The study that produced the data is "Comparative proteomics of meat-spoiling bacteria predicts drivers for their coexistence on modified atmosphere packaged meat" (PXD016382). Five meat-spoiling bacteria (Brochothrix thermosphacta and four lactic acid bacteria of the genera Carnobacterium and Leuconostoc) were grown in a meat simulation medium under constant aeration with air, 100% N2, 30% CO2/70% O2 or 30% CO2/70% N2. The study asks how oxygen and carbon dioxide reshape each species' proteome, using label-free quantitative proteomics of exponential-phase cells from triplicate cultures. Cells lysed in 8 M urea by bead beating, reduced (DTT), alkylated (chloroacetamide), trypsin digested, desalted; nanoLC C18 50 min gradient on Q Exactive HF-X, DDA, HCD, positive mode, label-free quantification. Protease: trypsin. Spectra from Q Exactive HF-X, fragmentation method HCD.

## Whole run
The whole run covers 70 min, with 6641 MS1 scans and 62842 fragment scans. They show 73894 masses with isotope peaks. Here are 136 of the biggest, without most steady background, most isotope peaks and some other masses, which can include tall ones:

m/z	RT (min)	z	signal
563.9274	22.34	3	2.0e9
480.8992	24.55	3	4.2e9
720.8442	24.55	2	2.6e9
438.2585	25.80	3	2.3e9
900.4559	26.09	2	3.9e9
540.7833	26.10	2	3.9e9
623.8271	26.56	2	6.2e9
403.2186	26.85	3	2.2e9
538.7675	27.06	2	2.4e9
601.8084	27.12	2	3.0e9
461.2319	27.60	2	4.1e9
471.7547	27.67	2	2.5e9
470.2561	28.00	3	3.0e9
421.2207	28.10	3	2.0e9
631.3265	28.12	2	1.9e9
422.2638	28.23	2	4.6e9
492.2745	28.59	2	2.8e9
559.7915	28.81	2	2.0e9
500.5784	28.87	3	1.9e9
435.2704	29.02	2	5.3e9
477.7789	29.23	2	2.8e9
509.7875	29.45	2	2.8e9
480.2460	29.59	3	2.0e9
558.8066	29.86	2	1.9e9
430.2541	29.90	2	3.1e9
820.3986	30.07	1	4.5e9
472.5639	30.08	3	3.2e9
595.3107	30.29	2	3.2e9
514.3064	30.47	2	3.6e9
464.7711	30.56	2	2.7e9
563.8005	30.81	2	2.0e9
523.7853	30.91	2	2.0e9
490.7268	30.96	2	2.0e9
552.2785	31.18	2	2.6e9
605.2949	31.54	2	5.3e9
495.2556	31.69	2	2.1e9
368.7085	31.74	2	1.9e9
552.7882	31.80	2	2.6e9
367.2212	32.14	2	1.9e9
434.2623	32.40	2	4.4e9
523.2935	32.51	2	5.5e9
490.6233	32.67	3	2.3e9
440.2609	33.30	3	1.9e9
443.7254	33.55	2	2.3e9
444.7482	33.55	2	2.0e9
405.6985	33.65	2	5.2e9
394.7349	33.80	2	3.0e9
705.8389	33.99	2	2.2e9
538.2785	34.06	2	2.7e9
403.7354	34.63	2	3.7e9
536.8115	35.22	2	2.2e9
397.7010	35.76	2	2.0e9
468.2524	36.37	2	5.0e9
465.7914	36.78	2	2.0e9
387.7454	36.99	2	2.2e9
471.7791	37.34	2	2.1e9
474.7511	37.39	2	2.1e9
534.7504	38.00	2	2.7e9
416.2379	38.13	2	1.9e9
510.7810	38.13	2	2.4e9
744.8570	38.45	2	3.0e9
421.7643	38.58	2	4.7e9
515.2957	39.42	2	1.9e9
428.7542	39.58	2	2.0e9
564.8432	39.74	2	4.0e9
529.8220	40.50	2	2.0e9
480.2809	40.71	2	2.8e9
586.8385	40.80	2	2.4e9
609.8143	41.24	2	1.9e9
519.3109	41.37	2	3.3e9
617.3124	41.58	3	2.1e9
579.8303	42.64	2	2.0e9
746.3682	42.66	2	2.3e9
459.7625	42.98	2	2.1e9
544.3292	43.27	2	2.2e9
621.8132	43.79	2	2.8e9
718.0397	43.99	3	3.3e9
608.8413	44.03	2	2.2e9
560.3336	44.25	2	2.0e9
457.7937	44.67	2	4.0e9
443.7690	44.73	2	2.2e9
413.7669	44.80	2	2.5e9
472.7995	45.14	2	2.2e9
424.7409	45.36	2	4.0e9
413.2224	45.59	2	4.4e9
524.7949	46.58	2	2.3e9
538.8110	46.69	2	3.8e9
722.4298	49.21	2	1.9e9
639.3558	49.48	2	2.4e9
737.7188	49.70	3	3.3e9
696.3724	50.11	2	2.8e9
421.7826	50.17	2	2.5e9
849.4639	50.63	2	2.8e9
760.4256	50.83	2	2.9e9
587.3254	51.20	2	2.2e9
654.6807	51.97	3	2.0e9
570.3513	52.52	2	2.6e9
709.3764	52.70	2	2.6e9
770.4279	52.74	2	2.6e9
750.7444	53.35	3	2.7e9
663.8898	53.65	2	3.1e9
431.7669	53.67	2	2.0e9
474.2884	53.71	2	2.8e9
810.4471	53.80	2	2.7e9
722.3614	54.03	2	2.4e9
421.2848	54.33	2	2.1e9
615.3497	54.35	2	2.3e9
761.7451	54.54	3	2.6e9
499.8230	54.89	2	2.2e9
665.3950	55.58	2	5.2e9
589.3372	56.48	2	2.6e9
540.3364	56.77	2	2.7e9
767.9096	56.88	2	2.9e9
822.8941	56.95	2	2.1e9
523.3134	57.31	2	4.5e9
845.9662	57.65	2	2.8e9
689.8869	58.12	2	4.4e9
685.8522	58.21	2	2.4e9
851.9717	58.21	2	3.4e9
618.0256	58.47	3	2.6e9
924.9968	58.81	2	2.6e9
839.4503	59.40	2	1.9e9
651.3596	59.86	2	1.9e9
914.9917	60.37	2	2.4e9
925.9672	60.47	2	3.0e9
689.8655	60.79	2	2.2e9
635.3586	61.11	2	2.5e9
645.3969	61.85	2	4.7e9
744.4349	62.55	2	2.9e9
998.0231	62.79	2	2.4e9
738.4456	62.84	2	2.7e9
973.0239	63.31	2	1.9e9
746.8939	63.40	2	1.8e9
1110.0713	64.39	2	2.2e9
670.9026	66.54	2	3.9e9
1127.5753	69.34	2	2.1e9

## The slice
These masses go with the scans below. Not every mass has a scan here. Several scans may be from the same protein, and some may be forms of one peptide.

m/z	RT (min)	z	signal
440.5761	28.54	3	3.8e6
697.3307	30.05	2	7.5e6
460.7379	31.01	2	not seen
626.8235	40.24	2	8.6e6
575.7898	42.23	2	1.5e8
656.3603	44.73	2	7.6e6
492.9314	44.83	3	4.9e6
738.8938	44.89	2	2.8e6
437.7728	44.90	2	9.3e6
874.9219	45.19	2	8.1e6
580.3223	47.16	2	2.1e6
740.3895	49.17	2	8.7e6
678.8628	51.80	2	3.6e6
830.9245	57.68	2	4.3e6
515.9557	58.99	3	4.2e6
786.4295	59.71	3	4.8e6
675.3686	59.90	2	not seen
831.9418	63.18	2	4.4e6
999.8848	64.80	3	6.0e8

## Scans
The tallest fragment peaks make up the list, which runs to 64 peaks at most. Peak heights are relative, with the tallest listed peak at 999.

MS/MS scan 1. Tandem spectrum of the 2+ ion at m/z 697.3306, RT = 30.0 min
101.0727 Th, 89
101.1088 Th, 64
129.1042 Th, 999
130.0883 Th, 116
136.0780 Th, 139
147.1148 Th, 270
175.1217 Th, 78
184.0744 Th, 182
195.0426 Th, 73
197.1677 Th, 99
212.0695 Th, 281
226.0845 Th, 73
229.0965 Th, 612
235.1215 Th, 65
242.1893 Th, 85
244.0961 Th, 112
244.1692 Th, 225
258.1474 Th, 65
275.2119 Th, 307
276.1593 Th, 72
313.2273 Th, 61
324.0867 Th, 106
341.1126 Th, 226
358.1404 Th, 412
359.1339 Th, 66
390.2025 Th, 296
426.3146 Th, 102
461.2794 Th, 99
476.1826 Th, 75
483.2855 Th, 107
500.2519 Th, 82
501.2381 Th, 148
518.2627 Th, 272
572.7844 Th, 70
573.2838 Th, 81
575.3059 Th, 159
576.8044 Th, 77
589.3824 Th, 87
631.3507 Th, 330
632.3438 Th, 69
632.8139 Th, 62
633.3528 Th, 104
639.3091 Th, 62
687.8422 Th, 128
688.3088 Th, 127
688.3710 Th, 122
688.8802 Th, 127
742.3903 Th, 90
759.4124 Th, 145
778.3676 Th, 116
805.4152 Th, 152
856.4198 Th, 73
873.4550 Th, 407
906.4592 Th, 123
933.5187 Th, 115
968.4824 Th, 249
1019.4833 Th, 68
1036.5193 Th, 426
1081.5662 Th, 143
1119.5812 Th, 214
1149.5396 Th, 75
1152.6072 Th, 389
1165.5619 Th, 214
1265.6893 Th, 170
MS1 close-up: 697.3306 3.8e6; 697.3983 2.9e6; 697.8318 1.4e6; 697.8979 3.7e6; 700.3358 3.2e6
Assignment: NNEYNQLQNEK (confidence 99%)
What each peak is:
- y1-H2O, 129.1042
- b2, 229.0965
- y8, 1036.5193
- b3, 358.1404
- y7, 873.4550
- y5, 631.3507
- y3, 390.2025
- b2-NH3, 212.0695
- y4, 518.2627
- y1, 147.1148
- b3-NH3, 341.1126
- y9, 1165.5619
- y4-NH3, 501.2381
- y6, 759.4124
- immonium Y, 136.0780
- y1-NH3, 130.0883
- NE internal, 244.0961
- y6-NH3, 742.3903
- immonium Q, 101.0727
- y4-H2O, 500.2519
- y7-NH3, 856.4198
- NE-H2O internal, 226.0845
- y2, 276.1593
- y2-H2O, 258.1474
- immonium K, 101.1088

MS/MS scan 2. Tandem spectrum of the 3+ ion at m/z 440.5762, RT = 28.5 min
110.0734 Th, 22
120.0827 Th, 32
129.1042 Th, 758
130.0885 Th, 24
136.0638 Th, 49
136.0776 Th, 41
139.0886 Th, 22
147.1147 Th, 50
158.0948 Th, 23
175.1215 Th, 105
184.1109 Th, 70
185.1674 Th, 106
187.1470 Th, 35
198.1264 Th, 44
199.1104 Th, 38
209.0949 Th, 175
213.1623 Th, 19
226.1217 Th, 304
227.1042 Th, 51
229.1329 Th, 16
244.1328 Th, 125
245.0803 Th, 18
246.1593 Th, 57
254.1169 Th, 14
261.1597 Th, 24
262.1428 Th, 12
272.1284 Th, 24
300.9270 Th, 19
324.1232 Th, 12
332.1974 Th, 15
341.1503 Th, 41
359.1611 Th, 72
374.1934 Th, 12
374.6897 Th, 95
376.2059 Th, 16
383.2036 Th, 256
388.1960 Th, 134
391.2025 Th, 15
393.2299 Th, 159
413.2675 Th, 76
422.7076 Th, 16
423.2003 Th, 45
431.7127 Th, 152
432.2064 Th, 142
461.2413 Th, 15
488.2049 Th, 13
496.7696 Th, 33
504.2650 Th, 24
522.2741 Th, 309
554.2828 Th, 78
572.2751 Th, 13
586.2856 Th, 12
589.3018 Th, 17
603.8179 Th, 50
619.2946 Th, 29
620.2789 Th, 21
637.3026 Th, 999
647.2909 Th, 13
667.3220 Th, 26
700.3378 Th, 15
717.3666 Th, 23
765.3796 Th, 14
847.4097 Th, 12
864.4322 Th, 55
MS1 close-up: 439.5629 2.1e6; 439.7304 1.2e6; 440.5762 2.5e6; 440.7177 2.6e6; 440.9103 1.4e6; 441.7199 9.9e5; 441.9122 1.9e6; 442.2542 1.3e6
Assignment: IVDKFQQEANK (confidence 90%)
What each peak is:
- y1-H2O, 129.1042
- y2-NH3, 244.1328
- a2, 185.1674
- y9²⁺, 554.2828
- y7, 864.4322
- y10²⁺, 603.8179
- y1, 147.1147
- y8²⁺, 496.7696
- immonium F, 120.0827
- y1-NH3, 130.0885
- y2, 261.1597
- y6, 717.3666
- b2, 213.1623
- y5, 589.3018
- y3, 332.1974
- y6-NH3, 700.3378
- y4, 461.2413
- y5-NH3, 572.2751
- y7-NH3, 847.4097

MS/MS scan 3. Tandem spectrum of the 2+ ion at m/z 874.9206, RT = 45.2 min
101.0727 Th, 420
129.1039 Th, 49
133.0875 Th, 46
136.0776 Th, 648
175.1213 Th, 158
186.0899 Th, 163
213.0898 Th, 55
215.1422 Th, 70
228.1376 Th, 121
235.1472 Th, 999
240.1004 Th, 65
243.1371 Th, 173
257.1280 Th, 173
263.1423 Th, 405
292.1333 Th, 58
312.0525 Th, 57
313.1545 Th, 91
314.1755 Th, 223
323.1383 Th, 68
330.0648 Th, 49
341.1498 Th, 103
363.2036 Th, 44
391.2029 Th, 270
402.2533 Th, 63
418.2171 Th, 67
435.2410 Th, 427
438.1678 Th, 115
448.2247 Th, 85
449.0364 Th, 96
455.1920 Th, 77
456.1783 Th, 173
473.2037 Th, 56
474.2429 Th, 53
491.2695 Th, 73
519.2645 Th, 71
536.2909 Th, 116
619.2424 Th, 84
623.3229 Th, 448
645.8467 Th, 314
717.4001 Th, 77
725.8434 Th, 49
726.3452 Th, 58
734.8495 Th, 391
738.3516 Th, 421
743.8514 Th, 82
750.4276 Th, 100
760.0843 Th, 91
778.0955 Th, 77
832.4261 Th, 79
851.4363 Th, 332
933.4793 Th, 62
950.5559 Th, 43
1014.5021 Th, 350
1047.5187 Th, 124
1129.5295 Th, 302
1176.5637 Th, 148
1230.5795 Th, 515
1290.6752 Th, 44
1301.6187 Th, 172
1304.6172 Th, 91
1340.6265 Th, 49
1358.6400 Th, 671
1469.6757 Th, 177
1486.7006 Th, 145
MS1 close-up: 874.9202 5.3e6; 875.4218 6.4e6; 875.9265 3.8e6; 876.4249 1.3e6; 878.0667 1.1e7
Assignment: YVQGATDYLDSTPYR (confidence 99%)
What each peak is:
- a2, 235.1472
- y12, 1358.6400
- immonium Y, 136.0776
- y10, 1230.5795
- y5, 623.3229
- y3, 435.2410
- y6, 738.3516
- immonium Q, 101.0727
- b2, 263.1423
- y13-H2O²⁺, 734.8495
- y8, 1014.5021
- y7, 851.4363
- y9, 1129.5295
- b3, 391.2029
- y13-NH3, 1469.6757
- QGA internal, 257.1280
- y11, 1301.6187
- QG internal, 186.0899
- y1, 175.1213
- y13, 1486.7006
- VQ internal, 228.1376
- y4, 536.2909
- b4, 448.2247
- y13²⁺, 743.8514
- a5, 491.2695
- b5, 519.2645
- y3-NH3, 418.2171
- y12-H2O, 1340.6265
- a3, 363.2036

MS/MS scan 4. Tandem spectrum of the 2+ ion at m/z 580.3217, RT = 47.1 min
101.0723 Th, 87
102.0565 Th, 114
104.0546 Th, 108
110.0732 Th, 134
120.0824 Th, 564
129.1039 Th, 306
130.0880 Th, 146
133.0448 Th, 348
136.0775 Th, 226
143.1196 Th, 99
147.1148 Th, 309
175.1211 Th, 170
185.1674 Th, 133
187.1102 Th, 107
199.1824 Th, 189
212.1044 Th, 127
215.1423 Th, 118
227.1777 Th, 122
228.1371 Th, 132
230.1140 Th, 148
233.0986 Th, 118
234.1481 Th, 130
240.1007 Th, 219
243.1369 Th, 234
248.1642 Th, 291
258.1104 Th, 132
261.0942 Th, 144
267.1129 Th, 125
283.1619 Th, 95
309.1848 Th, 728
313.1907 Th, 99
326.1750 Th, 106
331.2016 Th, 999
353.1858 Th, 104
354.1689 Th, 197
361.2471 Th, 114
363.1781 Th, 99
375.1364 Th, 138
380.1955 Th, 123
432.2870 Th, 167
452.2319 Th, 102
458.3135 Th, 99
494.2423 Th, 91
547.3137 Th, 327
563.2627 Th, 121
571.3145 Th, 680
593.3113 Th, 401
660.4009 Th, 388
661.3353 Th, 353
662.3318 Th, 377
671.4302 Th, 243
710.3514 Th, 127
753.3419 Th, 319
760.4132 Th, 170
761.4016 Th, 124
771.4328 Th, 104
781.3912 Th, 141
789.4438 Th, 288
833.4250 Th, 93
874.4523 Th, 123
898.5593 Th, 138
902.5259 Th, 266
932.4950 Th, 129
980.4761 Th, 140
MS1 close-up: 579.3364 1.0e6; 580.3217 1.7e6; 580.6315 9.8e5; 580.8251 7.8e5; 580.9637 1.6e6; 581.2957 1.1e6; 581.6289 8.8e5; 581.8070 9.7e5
Assignment: QELEIDALTK (confidence 99%)
What each peak is:
- precursor-H2O²⁺, 571.3145
- y6, 660.4009
- y5, 547.3137
- y1, 147.1148
- y1-H2O, 129.1039
- y2, 248.1642
- y7, 789.4438
- y8, 902.5259
- b2-H2O, 240.1007
- b3-NH3, 354.1689
- y4, 432.2870
- a2, 230.1140
- y1-NH3, 130.0880
- b7-H2O, 781.3912
- b2, 258.1104
- b6-H2O, 710.3514
- y3, 361.2471
- immonium E, 102.0565
- y7-H2O, 771.4328
- b3-H2O, 353.1858
- a1, 101.0723

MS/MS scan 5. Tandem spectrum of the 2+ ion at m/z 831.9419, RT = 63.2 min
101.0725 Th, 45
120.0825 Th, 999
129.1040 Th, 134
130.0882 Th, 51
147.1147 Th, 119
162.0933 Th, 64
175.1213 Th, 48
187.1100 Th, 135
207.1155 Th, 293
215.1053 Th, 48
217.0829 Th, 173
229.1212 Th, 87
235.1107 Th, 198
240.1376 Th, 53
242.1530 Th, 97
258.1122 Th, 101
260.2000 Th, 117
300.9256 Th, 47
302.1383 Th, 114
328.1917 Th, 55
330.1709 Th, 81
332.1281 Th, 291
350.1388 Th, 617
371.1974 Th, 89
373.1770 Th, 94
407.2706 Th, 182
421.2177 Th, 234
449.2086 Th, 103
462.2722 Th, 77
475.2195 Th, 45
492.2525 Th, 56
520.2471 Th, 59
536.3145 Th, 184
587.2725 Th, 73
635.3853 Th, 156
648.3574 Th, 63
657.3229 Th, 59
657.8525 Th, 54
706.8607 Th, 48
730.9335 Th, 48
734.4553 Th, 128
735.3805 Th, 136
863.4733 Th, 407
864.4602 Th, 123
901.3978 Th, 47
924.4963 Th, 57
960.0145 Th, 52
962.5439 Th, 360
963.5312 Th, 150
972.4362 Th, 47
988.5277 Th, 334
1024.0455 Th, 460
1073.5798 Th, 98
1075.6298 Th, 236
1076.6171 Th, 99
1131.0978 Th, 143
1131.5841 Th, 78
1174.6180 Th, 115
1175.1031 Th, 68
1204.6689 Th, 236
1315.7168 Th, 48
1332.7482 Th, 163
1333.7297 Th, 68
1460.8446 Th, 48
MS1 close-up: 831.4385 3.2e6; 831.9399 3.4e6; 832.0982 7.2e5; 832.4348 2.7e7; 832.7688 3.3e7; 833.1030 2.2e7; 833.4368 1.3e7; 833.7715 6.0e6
Assignment: SELQELVQSWSSLR selected as M+1 (confidence 80%); or something else (confidence 20%)
What each peak is:
- y10, 1204.6689
- b2, 217.0829
- y6, 735.3805
- b3, 330.1709
- y4, 462.2722
- b5, 587.2725
- y5, 648.3574
- y11-H2O²⁺, 657.8525
- y1, 175.1213
- immonium Q, 101.0725

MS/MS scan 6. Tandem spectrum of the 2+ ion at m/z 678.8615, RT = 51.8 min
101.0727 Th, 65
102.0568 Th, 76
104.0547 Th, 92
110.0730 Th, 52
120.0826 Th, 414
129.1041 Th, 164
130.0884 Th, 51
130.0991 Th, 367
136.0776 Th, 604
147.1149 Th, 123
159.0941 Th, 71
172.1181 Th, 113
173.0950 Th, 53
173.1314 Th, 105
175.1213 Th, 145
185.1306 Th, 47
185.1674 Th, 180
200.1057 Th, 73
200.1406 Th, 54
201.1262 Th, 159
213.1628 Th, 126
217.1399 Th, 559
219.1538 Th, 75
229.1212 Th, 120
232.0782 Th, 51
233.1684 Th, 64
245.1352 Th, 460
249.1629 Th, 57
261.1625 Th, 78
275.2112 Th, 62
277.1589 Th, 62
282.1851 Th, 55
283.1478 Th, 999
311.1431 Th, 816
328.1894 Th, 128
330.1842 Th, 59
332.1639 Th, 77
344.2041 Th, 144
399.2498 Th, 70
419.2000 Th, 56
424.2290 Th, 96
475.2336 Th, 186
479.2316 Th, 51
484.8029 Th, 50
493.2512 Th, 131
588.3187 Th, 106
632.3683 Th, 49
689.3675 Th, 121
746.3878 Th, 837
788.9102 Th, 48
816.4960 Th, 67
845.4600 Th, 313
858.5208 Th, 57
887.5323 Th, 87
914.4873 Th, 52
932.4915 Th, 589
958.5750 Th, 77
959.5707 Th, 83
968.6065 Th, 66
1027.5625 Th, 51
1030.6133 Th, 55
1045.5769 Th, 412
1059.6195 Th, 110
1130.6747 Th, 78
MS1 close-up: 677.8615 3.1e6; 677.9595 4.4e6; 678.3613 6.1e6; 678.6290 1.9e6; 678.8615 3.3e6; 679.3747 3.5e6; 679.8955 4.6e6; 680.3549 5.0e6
Assignment: YFLSVGTLGNER selected as M+1 (confidence 99%)
What each peak is:
- a2, 283.1478
- y7, 746.3878
- b2, 311.1431
- immonium Y, 136.0776
- y9, 932.4915
- immonium F, 120.0826
- y10, 1045.5769
- y8, 845.4600
- y4, 475.2336
- LS internal, 201.1262
- y1, 175.1213
- b4-H2O, 493.2512
- y6, 689.3675
- y5, 588.3187
- LS-CO internal, 173.1314
- b3, 424.2290
- FL internal, 261.1625
- immonium E, 102.0568
- FL-CO internal, 233.1684
- y9-H2O, 914.4873
- y10-H2O, 1027.5625

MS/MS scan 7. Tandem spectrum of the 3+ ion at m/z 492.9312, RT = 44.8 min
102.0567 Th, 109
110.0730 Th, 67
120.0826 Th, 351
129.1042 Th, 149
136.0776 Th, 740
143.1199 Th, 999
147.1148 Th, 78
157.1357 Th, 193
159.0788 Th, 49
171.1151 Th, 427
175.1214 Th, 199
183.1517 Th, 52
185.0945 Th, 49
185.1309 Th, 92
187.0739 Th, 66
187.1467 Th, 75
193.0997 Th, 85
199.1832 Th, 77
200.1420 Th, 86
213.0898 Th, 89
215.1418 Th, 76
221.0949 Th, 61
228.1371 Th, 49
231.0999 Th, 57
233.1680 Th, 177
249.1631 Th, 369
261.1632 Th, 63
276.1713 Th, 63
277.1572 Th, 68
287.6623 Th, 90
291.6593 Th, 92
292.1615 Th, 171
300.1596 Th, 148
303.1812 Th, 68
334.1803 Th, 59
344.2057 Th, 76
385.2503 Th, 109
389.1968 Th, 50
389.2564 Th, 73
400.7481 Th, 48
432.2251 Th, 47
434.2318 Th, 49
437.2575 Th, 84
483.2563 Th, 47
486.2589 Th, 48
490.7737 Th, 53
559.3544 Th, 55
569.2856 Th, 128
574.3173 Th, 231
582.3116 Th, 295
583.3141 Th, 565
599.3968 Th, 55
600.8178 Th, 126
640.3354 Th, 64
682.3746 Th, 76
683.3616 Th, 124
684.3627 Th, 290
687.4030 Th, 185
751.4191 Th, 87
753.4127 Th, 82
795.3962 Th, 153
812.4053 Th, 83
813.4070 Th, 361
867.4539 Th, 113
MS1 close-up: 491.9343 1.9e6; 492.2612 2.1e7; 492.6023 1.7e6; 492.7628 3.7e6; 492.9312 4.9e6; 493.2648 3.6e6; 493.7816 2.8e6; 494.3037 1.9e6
Assignment: YLGYLNALHEQR (confidence 99%)
What each peak is:
- immonium Y, 136.0776
- a2, 249.1631
- y1, 175.1214
- y4, 569.2856
- y10²⁺, 600.8178
- y7, 867.4539
- immonium E, 102.0567
- y6, 753.4127
- y5, 682.3746
- y2, 303.1812
- b2, 277.1572
- immonium H, 110.0730
- b3, 334.1803
- y8²⁺, 490.7737
- y7²⁺, 434.2318
- y3, 432.2251

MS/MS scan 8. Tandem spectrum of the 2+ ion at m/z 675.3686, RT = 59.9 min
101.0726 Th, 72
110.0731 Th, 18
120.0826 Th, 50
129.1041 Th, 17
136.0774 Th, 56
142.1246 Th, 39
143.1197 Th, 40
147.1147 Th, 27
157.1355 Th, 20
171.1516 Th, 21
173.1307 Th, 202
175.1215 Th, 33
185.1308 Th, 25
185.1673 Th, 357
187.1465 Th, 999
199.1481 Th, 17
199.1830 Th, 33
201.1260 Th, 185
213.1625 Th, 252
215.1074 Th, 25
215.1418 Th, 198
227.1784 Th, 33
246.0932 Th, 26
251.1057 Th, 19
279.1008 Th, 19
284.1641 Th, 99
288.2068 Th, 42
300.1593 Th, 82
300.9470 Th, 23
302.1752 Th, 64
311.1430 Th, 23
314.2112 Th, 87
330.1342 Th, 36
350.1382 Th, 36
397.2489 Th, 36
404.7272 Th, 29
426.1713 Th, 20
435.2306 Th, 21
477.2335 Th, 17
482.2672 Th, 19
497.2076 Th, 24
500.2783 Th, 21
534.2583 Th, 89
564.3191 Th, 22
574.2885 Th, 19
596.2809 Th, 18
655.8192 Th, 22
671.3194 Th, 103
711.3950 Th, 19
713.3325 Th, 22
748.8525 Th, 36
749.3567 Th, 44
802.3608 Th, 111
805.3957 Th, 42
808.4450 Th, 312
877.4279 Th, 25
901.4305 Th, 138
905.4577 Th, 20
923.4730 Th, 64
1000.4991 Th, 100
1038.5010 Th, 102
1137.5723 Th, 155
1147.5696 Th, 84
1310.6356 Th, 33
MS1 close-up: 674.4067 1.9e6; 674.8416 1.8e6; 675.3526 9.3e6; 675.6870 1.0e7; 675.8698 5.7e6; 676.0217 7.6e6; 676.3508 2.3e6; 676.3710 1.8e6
Assignment: LVVDDPFFEIR (confidence 99%)
What each peak is:
- a2, 185.1673
- y6, 808.4450
- b2, 213.1625
- y9, 1137.5723
- y8, 1038.5010
- y7, 923.4730
- immonium F, 120.0826
- y2, 288.2068
- VDD internal, 330.1342
- y1, 175.1215
- y6²⁺, 404.7272
- y4, 564.3191
- y7-H2O, 905.4577
- y5, 711.3950

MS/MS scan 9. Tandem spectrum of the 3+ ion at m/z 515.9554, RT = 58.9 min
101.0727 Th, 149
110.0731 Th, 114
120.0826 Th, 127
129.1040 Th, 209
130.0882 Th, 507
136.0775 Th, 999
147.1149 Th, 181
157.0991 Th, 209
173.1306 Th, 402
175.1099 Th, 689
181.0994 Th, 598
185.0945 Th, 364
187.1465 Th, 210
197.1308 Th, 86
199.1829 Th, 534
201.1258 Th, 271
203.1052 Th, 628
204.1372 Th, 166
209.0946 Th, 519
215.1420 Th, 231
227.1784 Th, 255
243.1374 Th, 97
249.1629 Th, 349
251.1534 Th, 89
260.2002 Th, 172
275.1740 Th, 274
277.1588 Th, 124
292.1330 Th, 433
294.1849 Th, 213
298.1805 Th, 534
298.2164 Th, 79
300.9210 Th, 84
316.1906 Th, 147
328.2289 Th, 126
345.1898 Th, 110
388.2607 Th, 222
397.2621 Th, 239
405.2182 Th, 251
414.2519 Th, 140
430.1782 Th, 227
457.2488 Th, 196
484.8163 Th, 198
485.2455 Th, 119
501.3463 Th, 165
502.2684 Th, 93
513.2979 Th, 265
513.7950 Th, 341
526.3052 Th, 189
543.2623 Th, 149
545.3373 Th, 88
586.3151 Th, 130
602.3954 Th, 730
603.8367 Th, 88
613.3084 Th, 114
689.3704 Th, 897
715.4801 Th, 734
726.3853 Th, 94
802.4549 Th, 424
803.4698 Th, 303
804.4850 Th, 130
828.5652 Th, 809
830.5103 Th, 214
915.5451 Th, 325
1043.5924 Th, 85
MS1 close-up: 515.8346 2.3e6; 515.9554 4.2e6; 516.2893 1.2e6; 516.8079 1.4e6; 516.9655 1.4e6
Assignment: EPLYQLIYEHLK (confidence 99%)
What each peak is:
- immonium Y, 136.0775
- y5, 689.3704
- b2-H2O, 209.0946
- y1-NH3, 130.0882
- y6, 802.4549
- y8-NH3²⁺, 513.7950
- y7, 915.5451
- y8-H2O²⁺, 513.2979
- LYQ internal, 405.2182
- y3, 397.2621
- YEH internal, 430.1782
- y1-H2O, 129.1040
- y4, 526.3052
- y1, 147.1149
- y2, 260.2002
- immonium Q, 101.0727
- IYEH internal, 543.2623
- b4-H2O, 485.2455
- b5-H2O, 613.3084
- immonium H, 110.0731
- y5²⁺, 345.1898
- b6-H2O, 726.3853
- y9²⁺, 603.8367
- y8, 1043.5924
Likely interfering peptide: TTLLTILAGK/2 at m/z 515.84, with b2 203.1052, y2 204.1372, y3 275.1740, b3 316.1906, y4 388.2607, y5 501.3463, y6 602.3954, y7 715.4801, y8 828.5652

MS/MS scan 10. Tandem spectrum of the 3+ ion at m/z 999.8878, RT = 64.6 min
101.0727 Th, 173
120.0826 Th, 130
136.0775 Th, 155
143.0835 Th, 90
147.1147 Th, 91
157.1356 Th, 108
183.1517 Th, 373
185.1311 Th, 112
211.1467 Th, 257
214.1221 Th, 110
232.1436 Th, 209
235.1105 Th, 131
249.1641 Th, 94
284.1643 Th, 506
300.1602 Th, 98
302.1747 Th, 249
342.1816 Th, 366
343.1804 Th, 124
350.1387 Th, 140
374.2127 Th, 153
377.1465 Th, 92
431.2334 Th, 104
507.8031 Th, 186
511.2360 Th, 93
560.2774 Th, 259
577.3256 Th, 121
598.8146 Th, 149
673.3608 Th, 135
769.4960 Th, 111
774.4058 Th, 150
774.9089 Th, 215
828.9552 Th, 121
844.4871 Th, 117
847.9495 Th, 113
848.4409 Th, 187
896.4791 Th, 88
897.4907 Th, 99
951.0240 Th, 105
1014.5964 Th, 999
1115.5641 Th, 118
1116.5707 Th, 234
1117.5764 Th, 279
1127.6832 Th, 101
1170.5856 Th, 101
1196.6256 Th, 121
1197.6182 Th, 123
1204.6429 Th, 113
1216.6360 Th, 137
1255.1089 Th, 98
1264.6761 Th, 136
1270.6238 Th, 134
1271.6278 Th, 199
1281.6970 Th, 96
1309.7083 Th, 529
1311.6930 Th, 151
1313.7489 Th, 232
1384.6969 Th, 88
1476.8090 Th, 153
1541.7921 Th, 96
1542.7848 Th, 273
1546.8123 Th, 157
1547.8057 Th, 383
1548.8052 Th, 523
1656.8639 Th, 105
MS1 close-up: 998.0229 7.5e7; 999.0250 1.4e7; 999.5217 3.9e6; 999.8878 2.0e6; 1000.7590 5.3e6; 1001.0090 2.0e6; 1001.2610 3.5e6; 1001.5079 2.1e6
Assignment: YLEQLLHQNGLPIYGEIPEVLSTELK selected as M+1 (confidence 45%); or something else (confidence 55%)
What each peak is:
- b11, 1309.7083
- immonium Q, 101.0727
- immonium Y, 136.0775
- b10²⁺, 598.8146
- y5, 577.3256
- b10, 1196.6256
- b7, 897.4907
- a2, 249.1641
- y1, 147.1147

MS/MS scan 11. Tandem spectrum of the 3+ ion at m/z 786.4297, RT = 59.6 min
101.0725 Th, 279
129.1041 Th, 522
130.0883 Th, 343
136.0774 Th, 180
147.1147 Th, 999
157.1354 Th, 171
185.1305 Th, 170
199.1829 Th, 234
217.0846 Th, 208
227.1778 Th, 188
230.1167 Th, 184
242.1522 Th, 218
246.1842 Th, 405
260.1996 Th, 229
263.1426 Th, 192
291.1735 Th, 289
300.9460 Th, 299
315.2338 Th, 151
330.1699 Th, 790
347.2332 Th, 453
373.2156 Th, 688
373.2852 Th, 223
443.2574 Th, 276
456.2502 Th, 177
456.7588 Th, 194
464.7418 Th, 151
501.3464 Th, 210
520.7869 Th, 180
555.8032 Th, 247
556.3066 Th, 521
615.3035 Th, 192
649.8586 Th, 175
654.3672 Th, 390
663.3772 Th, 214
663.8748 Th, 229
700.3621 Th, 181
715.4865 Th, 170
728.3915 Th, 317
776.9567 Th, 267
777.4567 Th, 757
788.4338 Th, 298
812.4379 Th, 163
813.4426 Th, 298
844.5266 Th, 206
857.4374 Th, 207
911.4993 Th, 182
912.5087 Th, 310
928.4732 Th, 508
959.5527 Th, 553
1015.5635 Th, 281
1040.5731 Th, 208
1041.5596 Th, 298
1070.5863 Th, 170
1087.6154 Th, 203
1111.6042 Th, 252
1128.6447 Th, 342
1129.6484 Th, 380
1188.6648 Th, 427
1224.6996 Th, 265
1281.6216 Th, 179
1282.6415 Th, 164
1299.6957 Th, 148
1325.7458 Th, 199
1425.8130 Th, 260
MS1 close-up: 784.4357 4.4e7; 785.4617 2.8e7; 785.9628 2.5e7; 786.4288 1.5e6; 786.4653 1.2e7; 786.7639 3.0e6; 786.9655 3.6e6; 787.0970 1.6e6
Assignment: DKEELIEALQTQDETLQLLK (confidence 99%)
What each peak is:
- y1, 147.1147
- y8, 959.5527
- y1-H2O, 129.1041
- b8, 928.4732
- y10, 1188.6648
- y1-NH3, 130.0883
- b6, 728.3915
- b9, 1041.5596
- immonium Q, 101.0725
- y2, 260.1996
- y3, 373.2852
- y4, 501.3464
- b7, 857.4374
- y7, 844.5266
- y9, 1087.6154
- b5, 615.3035
- y11-H2O²⁺, 649.8586
- y6, 715.4865
- y9-NH3, 1070.5863
- b8²⁺, 464.7418
- y11-NH3, 1299.6957

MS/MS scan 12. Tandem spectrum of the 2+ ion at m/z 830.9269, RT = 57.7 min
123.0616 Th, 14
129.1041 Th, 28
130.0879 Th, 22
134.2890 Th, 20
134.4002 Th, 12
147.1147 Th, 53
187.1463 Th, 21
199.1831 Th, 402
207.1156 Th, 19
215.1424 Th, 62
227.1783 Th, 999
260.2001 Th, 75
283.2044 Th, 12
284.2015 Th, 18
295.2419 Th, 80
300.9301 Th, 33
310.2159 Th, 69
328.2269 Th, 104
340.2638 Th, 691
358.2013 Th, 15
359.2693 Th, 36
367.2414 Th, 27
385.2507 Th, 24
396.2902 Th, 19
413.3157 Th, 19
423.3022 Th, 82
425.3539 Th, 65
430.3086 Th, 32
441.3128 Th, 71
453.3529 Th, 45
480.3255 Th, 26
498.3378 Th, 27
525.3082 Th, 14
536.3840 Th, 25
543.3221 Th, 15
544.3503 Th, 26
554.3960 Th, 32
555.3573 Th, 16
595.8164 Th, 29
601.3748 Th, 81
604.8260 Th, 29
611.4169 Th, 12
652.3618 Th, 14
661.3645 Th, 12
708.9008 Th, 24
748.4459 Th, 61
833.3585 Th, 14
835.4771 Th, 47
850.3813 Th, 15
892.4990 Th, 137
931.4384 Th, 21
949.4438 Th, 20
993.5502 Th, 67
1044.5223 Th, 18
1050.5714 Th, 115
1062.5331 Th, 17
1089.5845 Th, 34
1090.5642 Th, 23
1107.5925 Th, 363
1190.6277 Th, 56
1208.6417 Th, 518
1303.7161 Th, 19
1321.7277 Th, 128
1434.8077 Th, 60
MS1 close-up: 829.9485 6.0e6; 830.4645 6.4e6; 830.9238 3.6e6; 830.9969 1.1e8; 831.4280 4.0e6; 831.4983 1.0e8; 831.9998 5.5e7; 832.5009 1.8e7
Assignment: no confident match

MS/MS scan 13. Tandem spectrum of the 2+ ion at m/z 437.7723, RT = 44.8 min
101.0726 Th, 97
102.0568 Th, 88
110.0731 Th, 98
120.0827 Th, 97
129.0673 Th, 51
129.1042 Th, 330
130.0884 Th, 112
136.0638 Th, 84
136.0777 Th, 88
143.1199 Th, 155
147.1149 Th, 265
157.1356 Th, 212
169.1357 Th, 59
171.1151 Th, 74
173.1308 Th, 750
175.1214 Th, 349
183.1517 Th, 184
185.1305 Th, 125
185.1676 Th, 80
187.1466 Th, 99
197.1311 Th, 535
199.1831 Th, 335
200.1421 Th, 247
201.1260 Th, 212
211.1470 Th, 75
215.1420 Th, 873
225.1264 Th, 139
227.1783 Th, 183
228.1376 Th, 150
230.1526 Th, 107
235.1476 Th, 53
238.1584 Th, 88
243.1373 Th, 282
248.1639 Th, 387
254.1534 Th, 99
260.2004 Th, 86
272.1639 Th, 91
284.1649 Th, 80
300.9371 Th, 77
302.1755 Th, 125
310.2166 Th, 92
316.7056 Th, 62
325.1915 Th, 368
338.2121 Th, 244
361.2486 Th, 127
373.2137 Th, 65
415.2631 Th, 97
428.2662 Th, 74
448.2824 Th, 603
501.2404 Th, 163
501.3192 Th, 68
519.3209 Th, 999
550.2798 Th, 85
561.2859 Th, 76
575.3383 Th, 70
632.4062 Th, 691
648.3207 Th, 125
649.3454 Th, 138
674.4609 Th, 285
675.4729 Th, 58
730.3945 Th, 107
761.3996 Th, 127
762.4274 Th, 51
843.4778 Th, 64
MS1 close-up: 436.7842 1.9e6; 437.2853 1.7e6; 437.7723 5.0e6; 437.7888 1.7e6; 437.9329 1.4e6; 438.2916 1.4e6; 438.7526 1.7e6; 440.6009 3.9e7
Assignment: ELLASLTK (confidence 99%)
What each peak is:
- y5, 519.3209
- a2, 215.1420
- y6, 632.4062
- y4, 448.2824
- y2, 248.1639
- y1-H2O, 129.1042
- b2, 243.1373
- y1, 147.1149
- b3-H2O, 338.2121
- b2-H2O, 225.1264
- y3, 361.2486
- SLT internal, 302.1755
- y1-NH3, 130.0884
- y2-H2O, 230.1526
- LAS-H2O internal, 254.1534
- LAS internal, 272.1639
- a1, 102.0568
- SLT-H2O internal, 284.1649
- ASLT internal, 373.2137
- y6²⁺, 316.7056

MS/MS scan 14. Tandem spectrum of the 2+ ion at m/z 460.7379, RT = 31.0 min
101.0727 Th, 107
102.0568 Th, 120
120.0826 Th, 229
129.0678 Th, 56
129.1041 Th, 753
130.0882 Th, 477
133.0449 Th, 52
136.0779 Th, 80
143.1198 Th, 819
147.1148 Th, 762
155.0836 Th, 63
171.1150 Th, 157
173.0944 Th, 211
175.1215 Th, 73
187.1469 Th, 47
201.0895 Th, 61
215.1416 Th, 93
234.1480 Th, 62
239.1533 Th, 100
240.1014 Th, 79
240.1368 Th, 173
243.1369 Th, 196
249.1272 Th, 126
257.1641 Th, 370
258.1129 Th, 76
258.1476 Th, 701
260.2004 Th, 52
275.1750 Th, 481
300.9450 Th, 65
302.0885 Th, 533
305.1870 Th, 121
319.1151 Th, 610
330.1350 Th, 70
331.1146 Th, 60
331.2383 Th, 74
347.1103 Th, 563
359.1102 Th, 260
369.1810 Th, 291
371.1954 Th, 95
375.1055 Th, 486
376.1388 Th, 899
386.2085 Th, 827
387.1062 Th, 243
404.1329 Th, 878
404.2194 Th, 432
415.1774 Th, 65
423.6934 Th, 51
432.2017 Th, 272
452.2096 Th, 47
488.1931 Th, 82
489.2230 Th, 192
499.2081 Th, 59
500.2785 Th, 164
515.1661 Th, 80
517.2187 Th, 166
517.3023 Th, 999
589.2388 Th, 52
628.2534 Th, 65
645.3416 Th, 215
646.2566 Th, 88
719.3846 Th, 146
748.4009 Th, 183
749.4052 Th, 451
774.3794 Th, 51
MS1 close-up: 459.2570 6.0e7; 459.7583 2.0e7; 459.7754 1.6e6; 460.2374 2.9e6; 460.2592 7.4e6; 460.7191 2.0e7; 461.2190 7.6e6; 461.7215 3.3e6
Assignment: AEC(cam)EVALK selected as M+1 (confidence 55%); or something else (confidence 45%)
What each peak is:
- y1, 147.1148
- y1-H2O, 129.1041
- y1-NH3, 130.0882
- a2, 173.0944
- y6, 719.3846
- immonium E, 102.0568
- y3, 331.2383
- b2, 201.0895
- immonium C(cam), 133.0449
- b5, 589.2388
- y2, 260.2004

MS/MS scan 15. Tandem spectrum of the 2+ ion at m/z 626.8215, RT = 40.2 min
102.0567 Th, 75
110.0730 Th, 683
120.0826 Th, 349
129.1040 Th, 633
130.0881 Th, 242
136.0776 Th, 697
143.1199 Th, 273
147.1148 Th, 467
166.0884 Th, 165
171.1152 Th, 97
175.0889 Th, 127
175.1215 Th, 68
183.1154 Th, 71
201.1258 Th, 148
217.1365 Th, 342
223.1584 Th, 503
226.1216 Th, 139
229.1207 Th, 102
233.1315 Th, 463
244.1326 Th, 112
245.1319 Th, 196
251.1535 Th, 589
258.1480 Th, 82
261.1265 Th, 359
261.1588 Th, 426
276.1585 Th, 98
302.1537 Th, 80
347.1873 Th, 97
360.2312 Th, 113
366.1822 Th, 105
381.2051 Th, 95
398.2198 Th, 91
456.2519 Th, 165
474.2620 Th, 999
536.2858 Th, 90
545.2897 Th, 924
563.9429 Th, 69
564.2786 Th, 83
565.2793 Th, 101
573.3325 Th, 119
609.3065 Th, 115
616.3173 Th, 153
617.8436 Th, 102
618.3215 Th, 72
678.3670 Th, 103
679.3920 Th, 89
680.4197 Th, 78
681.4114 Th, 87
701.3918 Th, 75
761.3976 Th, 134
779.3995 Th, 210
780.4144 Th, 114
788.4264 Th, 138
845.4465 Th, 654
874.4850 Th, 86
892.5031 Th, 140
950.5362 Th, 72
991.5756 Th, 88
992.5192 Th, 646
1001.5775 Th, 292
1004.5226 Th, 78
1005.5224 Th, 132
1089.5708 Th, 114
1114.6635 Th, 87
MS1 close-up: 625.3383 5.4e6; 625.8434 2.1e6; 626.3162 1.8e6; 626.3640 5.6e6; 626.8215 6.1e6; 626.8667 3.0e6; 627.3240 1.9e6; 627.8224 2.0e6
Assignment: YPFGSQVPTEK (confidence 99%)
What each peak is:
- y4, 474.2620
- y10²⁺, 545.2897
- immonium Y, 136.0776
- y8, 845.4465
- y9, 992.5192
- y1-H2O, 129.1040
- y1, 147.1148
- a2, 233.1315
- b2, 261.1265
- immonium F, 120.0826
- PF-CO internal, 217.1365
- y1-NH3, 130.0881
- PF internal, 245.1319
- y4-H2O, 456.2519
- PFGSQV internal, 616.3173
- y7, 788.4264
- y5, 573.3325
- y10, 1089.5708
- y2, 276.1585
- y10-H2O²⁺, 536.2858
- y2-H2O, 258.1480
- PFG internal, 302.1537
- y6, 701.3918
- immonium E, 102.0567
Likely interfering peptide: HLNAEITLVNK/2 at m/z 626.36, with b2 251.1535, y2 261.1588, y3 360.2312, b5 565.2793, b6 678.3670, b8 892.5031, b9 991.5756, y9 1001.5775, y10 1114.6635

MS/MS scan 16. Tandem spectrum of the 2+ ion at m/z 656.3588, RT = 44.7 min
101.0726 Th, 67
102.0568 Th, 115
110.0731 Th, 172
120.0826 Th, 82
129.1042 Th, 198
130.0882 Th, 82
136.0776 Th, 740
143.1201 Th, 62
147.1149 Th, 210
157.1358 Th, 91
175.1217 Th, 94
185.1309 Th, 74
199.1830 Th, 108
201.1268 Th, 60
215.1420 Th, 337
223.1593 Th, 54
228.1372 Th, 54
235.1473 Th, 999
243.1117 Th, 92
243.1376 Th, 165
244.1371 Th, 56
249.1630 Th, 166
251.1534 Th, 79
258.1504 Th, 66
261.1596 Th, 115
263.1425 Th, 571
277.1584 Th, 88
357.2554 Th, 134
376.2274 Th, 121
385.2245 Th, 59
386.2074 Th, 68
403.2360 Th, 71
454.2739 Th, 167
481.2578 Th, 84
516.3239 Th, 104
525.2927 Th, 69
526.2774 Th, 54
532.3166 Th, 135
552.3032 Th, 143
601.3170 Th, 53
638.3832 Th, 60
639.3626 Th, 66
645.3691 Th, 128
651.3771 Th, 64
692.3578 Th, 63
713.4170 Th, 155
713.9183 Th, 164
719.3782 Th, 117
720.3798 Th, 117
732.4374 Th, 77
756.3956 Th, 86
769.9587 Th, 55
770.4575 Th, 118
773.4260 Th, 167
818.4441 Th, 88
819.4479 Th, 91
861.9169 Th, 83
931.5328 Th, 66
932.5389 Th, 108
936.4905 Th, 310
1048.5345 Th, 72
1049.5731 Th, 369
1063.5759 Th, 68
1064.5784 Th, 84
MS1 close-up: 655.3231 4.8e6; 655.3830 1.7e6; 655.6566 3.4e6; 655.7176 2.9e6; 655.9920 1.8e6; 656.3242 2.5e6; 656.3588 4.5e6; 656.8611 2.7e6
Assignment: YVLYQELQQK (confidence 99%)
What each peak is:
- a2, 235.1473
- immonium Y, 136.0776
- b2, 263.1425
- y8, 1049.5731
- EL-CO internal, 215.1420
- y7, 936.4905
- y1, 147.1149
- y1-H2O, 129.1042
- y6, 773.4260
- LY-CO internal, 249.1630
- EL internal, 243.1376
- y5, 645.3691
- b3, 376.2274
- immonium E, 102.0568
- y4, 516.3239
- LY internal, 277.1584
- y6-NH3, 756.3956
- y1-NH3, 130.0882
- y3, 403.2360
- y8²⁺, 525.2927
- y3-NH3, 386.2074
- immonium Q, 101.0726
- y2-NH3, 258.1504
- y3-H2O, 385.2245

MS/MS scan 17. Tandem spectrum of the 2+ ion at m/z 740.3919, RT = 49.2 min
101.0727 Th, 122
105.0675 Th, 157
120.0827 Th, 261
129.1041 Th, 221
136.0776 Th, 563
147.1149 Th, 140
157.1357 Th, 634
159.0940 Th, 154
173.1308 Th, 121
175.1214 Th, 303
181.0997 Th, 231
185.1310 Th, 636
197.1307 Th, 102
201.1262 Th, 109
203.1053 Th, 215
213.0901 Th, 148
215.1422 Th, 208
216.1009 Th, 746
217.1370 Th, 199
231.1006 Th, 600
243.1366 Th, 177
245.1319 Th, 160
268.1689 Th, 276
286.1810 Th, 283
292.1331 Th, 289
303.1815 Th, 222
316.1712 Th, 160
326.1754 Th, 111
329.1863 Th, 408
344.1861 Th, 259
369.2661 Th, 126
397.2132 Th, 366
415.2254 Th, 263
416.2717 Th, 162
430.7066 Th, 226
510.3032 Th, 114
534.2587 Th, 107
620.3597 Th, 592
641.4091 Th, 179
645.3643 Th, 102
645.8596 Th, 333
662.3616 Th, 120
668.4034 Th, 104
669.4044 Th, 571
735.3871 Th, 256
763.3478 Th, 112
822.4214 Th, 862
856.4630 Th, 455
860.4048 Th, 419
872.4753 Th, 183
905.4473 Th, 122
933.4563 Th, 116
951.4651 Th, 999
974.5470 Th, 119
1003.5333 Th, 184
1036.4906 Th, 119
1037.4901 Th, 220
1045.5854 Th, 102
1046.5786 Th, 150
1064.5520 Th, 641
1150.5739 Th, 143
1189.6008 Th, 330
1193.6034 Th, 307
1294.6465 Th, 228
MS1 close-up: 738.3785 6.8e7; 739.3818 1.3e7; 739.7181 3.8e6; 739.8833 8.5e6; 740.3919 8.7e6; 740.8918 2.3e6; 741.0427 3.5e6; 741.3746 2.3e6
Assignment: ALTELESDGFIQR selected as M+1 (confidence 99%)
What each peak is:
- y8, 951.4651
- y7, 822.4214
- y9, 1064.5520
- b2, 185.1310
- a2, 157.1357
- TE internal, 231.1006
- y5, 620.3597
- b4-H2O, 397.2132
- y10, 1193.6034
- y1, 175.1214
- b3, 286.1810
- b3-H2O, 268.1689
- b4, 415.2254
- immonium F, 120.0827
- LTE internal, 344.1861
- y6, 735.3871
- y11, 1294.6465
- y2, 303.1815
- TE-CO internal, 203.1053
- LT internal, 215.1422
- EL internal, 243.1366
- y3, 416.2717
- TE-H2O internal, 213.0901
- immonium Q, 101.0727
- y8-H2O, 933.4563
- b5-H2O, 510.3032
- LTE-H2O internal, 326.1754
- LT-H2O internal, 197.1307

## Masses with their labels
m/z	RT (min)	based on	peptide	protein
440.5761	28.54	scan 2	IVDKFQQEANK	AAA family ATPase (A0AAW9JU43)
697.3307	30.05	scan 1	NNEYNQLQNEK	AAA family ATPase (A0AAW9JU43)
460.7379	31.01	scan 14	AEC(cam)EVALK selected as M+1 (uncertain)	AAA family ATPase (A0AAW9JU43), if the peptide is right
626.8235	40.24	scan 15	YPFGSQVPTEK	GntR family transcriptional regulator (A0AAW9JUV6)
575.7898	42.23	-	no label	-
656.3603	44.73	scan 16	YVLYQELQQK	AAA family ATPase (A0AAW9JU43)
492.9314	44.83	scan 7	YLGYLNALHEQR	GntR family transcriptional regulator (A0AAW9JUV6)
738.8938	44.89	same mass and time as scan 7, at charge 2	YLGYLNALHEQR	GntR family transcriptional regulator (A0AAW9JUV6)
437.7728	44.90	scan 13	ELLASLTK	GntR family transcriptional regulator (A0AAW9JUV6)
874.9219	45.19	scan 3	YVQGATDYLDSTPYR	GntR family transcriptional regulator (A0AAW9JUV6)
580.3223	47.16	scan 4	QELEIDALTK	AAA family ATPase (A0AAW9JU43)
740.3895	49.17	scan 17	ALTELESDGFIQR selected as M+1	GntR family transcriptional regulator (A0AAW9JUV6)
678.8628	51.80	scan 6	YFLSVGTLGNER selected as M+1	AAA family ATPase (A0AAW9JU43)
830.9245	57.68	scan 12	no label	-
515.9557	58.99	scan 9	EPLYQLIYEHLK	GntR family transcriptional regulator (A0AAW9JUV6)
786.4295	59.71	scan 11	DKEELIEALQTQDETLQLLK	AAA family ATPase (A0AAW9JU43)
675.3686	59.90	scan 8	LVVDDPFFEIR	AAA family ATPase (A0AAW9JU43)
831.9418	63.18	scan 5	SELQELVQSWSSLR selected as M+1 (uncertain)	AAA family ATPase (A0AAW9JU43), if the peptide is right
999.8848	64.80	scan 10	YLEQLLHQNGLPIYGEIPEVLSTELK selected as M+1 (only a guess)	AAA family ATPase (A0AAW9JU43), if the peptide is right

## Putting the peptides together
- Scans 1, 2, 4, 6, 8, 11 and 16: 7 peptides of AAA family ATPase (RAK27_15585, A0AAW9JU43). These scans cover residues 147-158, 162-172, 204-214, 572-582, 591-600, 691-700 and 723-742 of its 935 residues. Scans 5, 10 and 14 may belong here too.
- Scans 3, 7, 9, 13, 15 and 17: 6 peptides of GntR family transcriptional regulator (RAK27_10330, A0AAW9JUV6). These scans cover residues 4-15, 23-33, 49-61, 97-111, 126-133 and 219-230 of its 361 residues.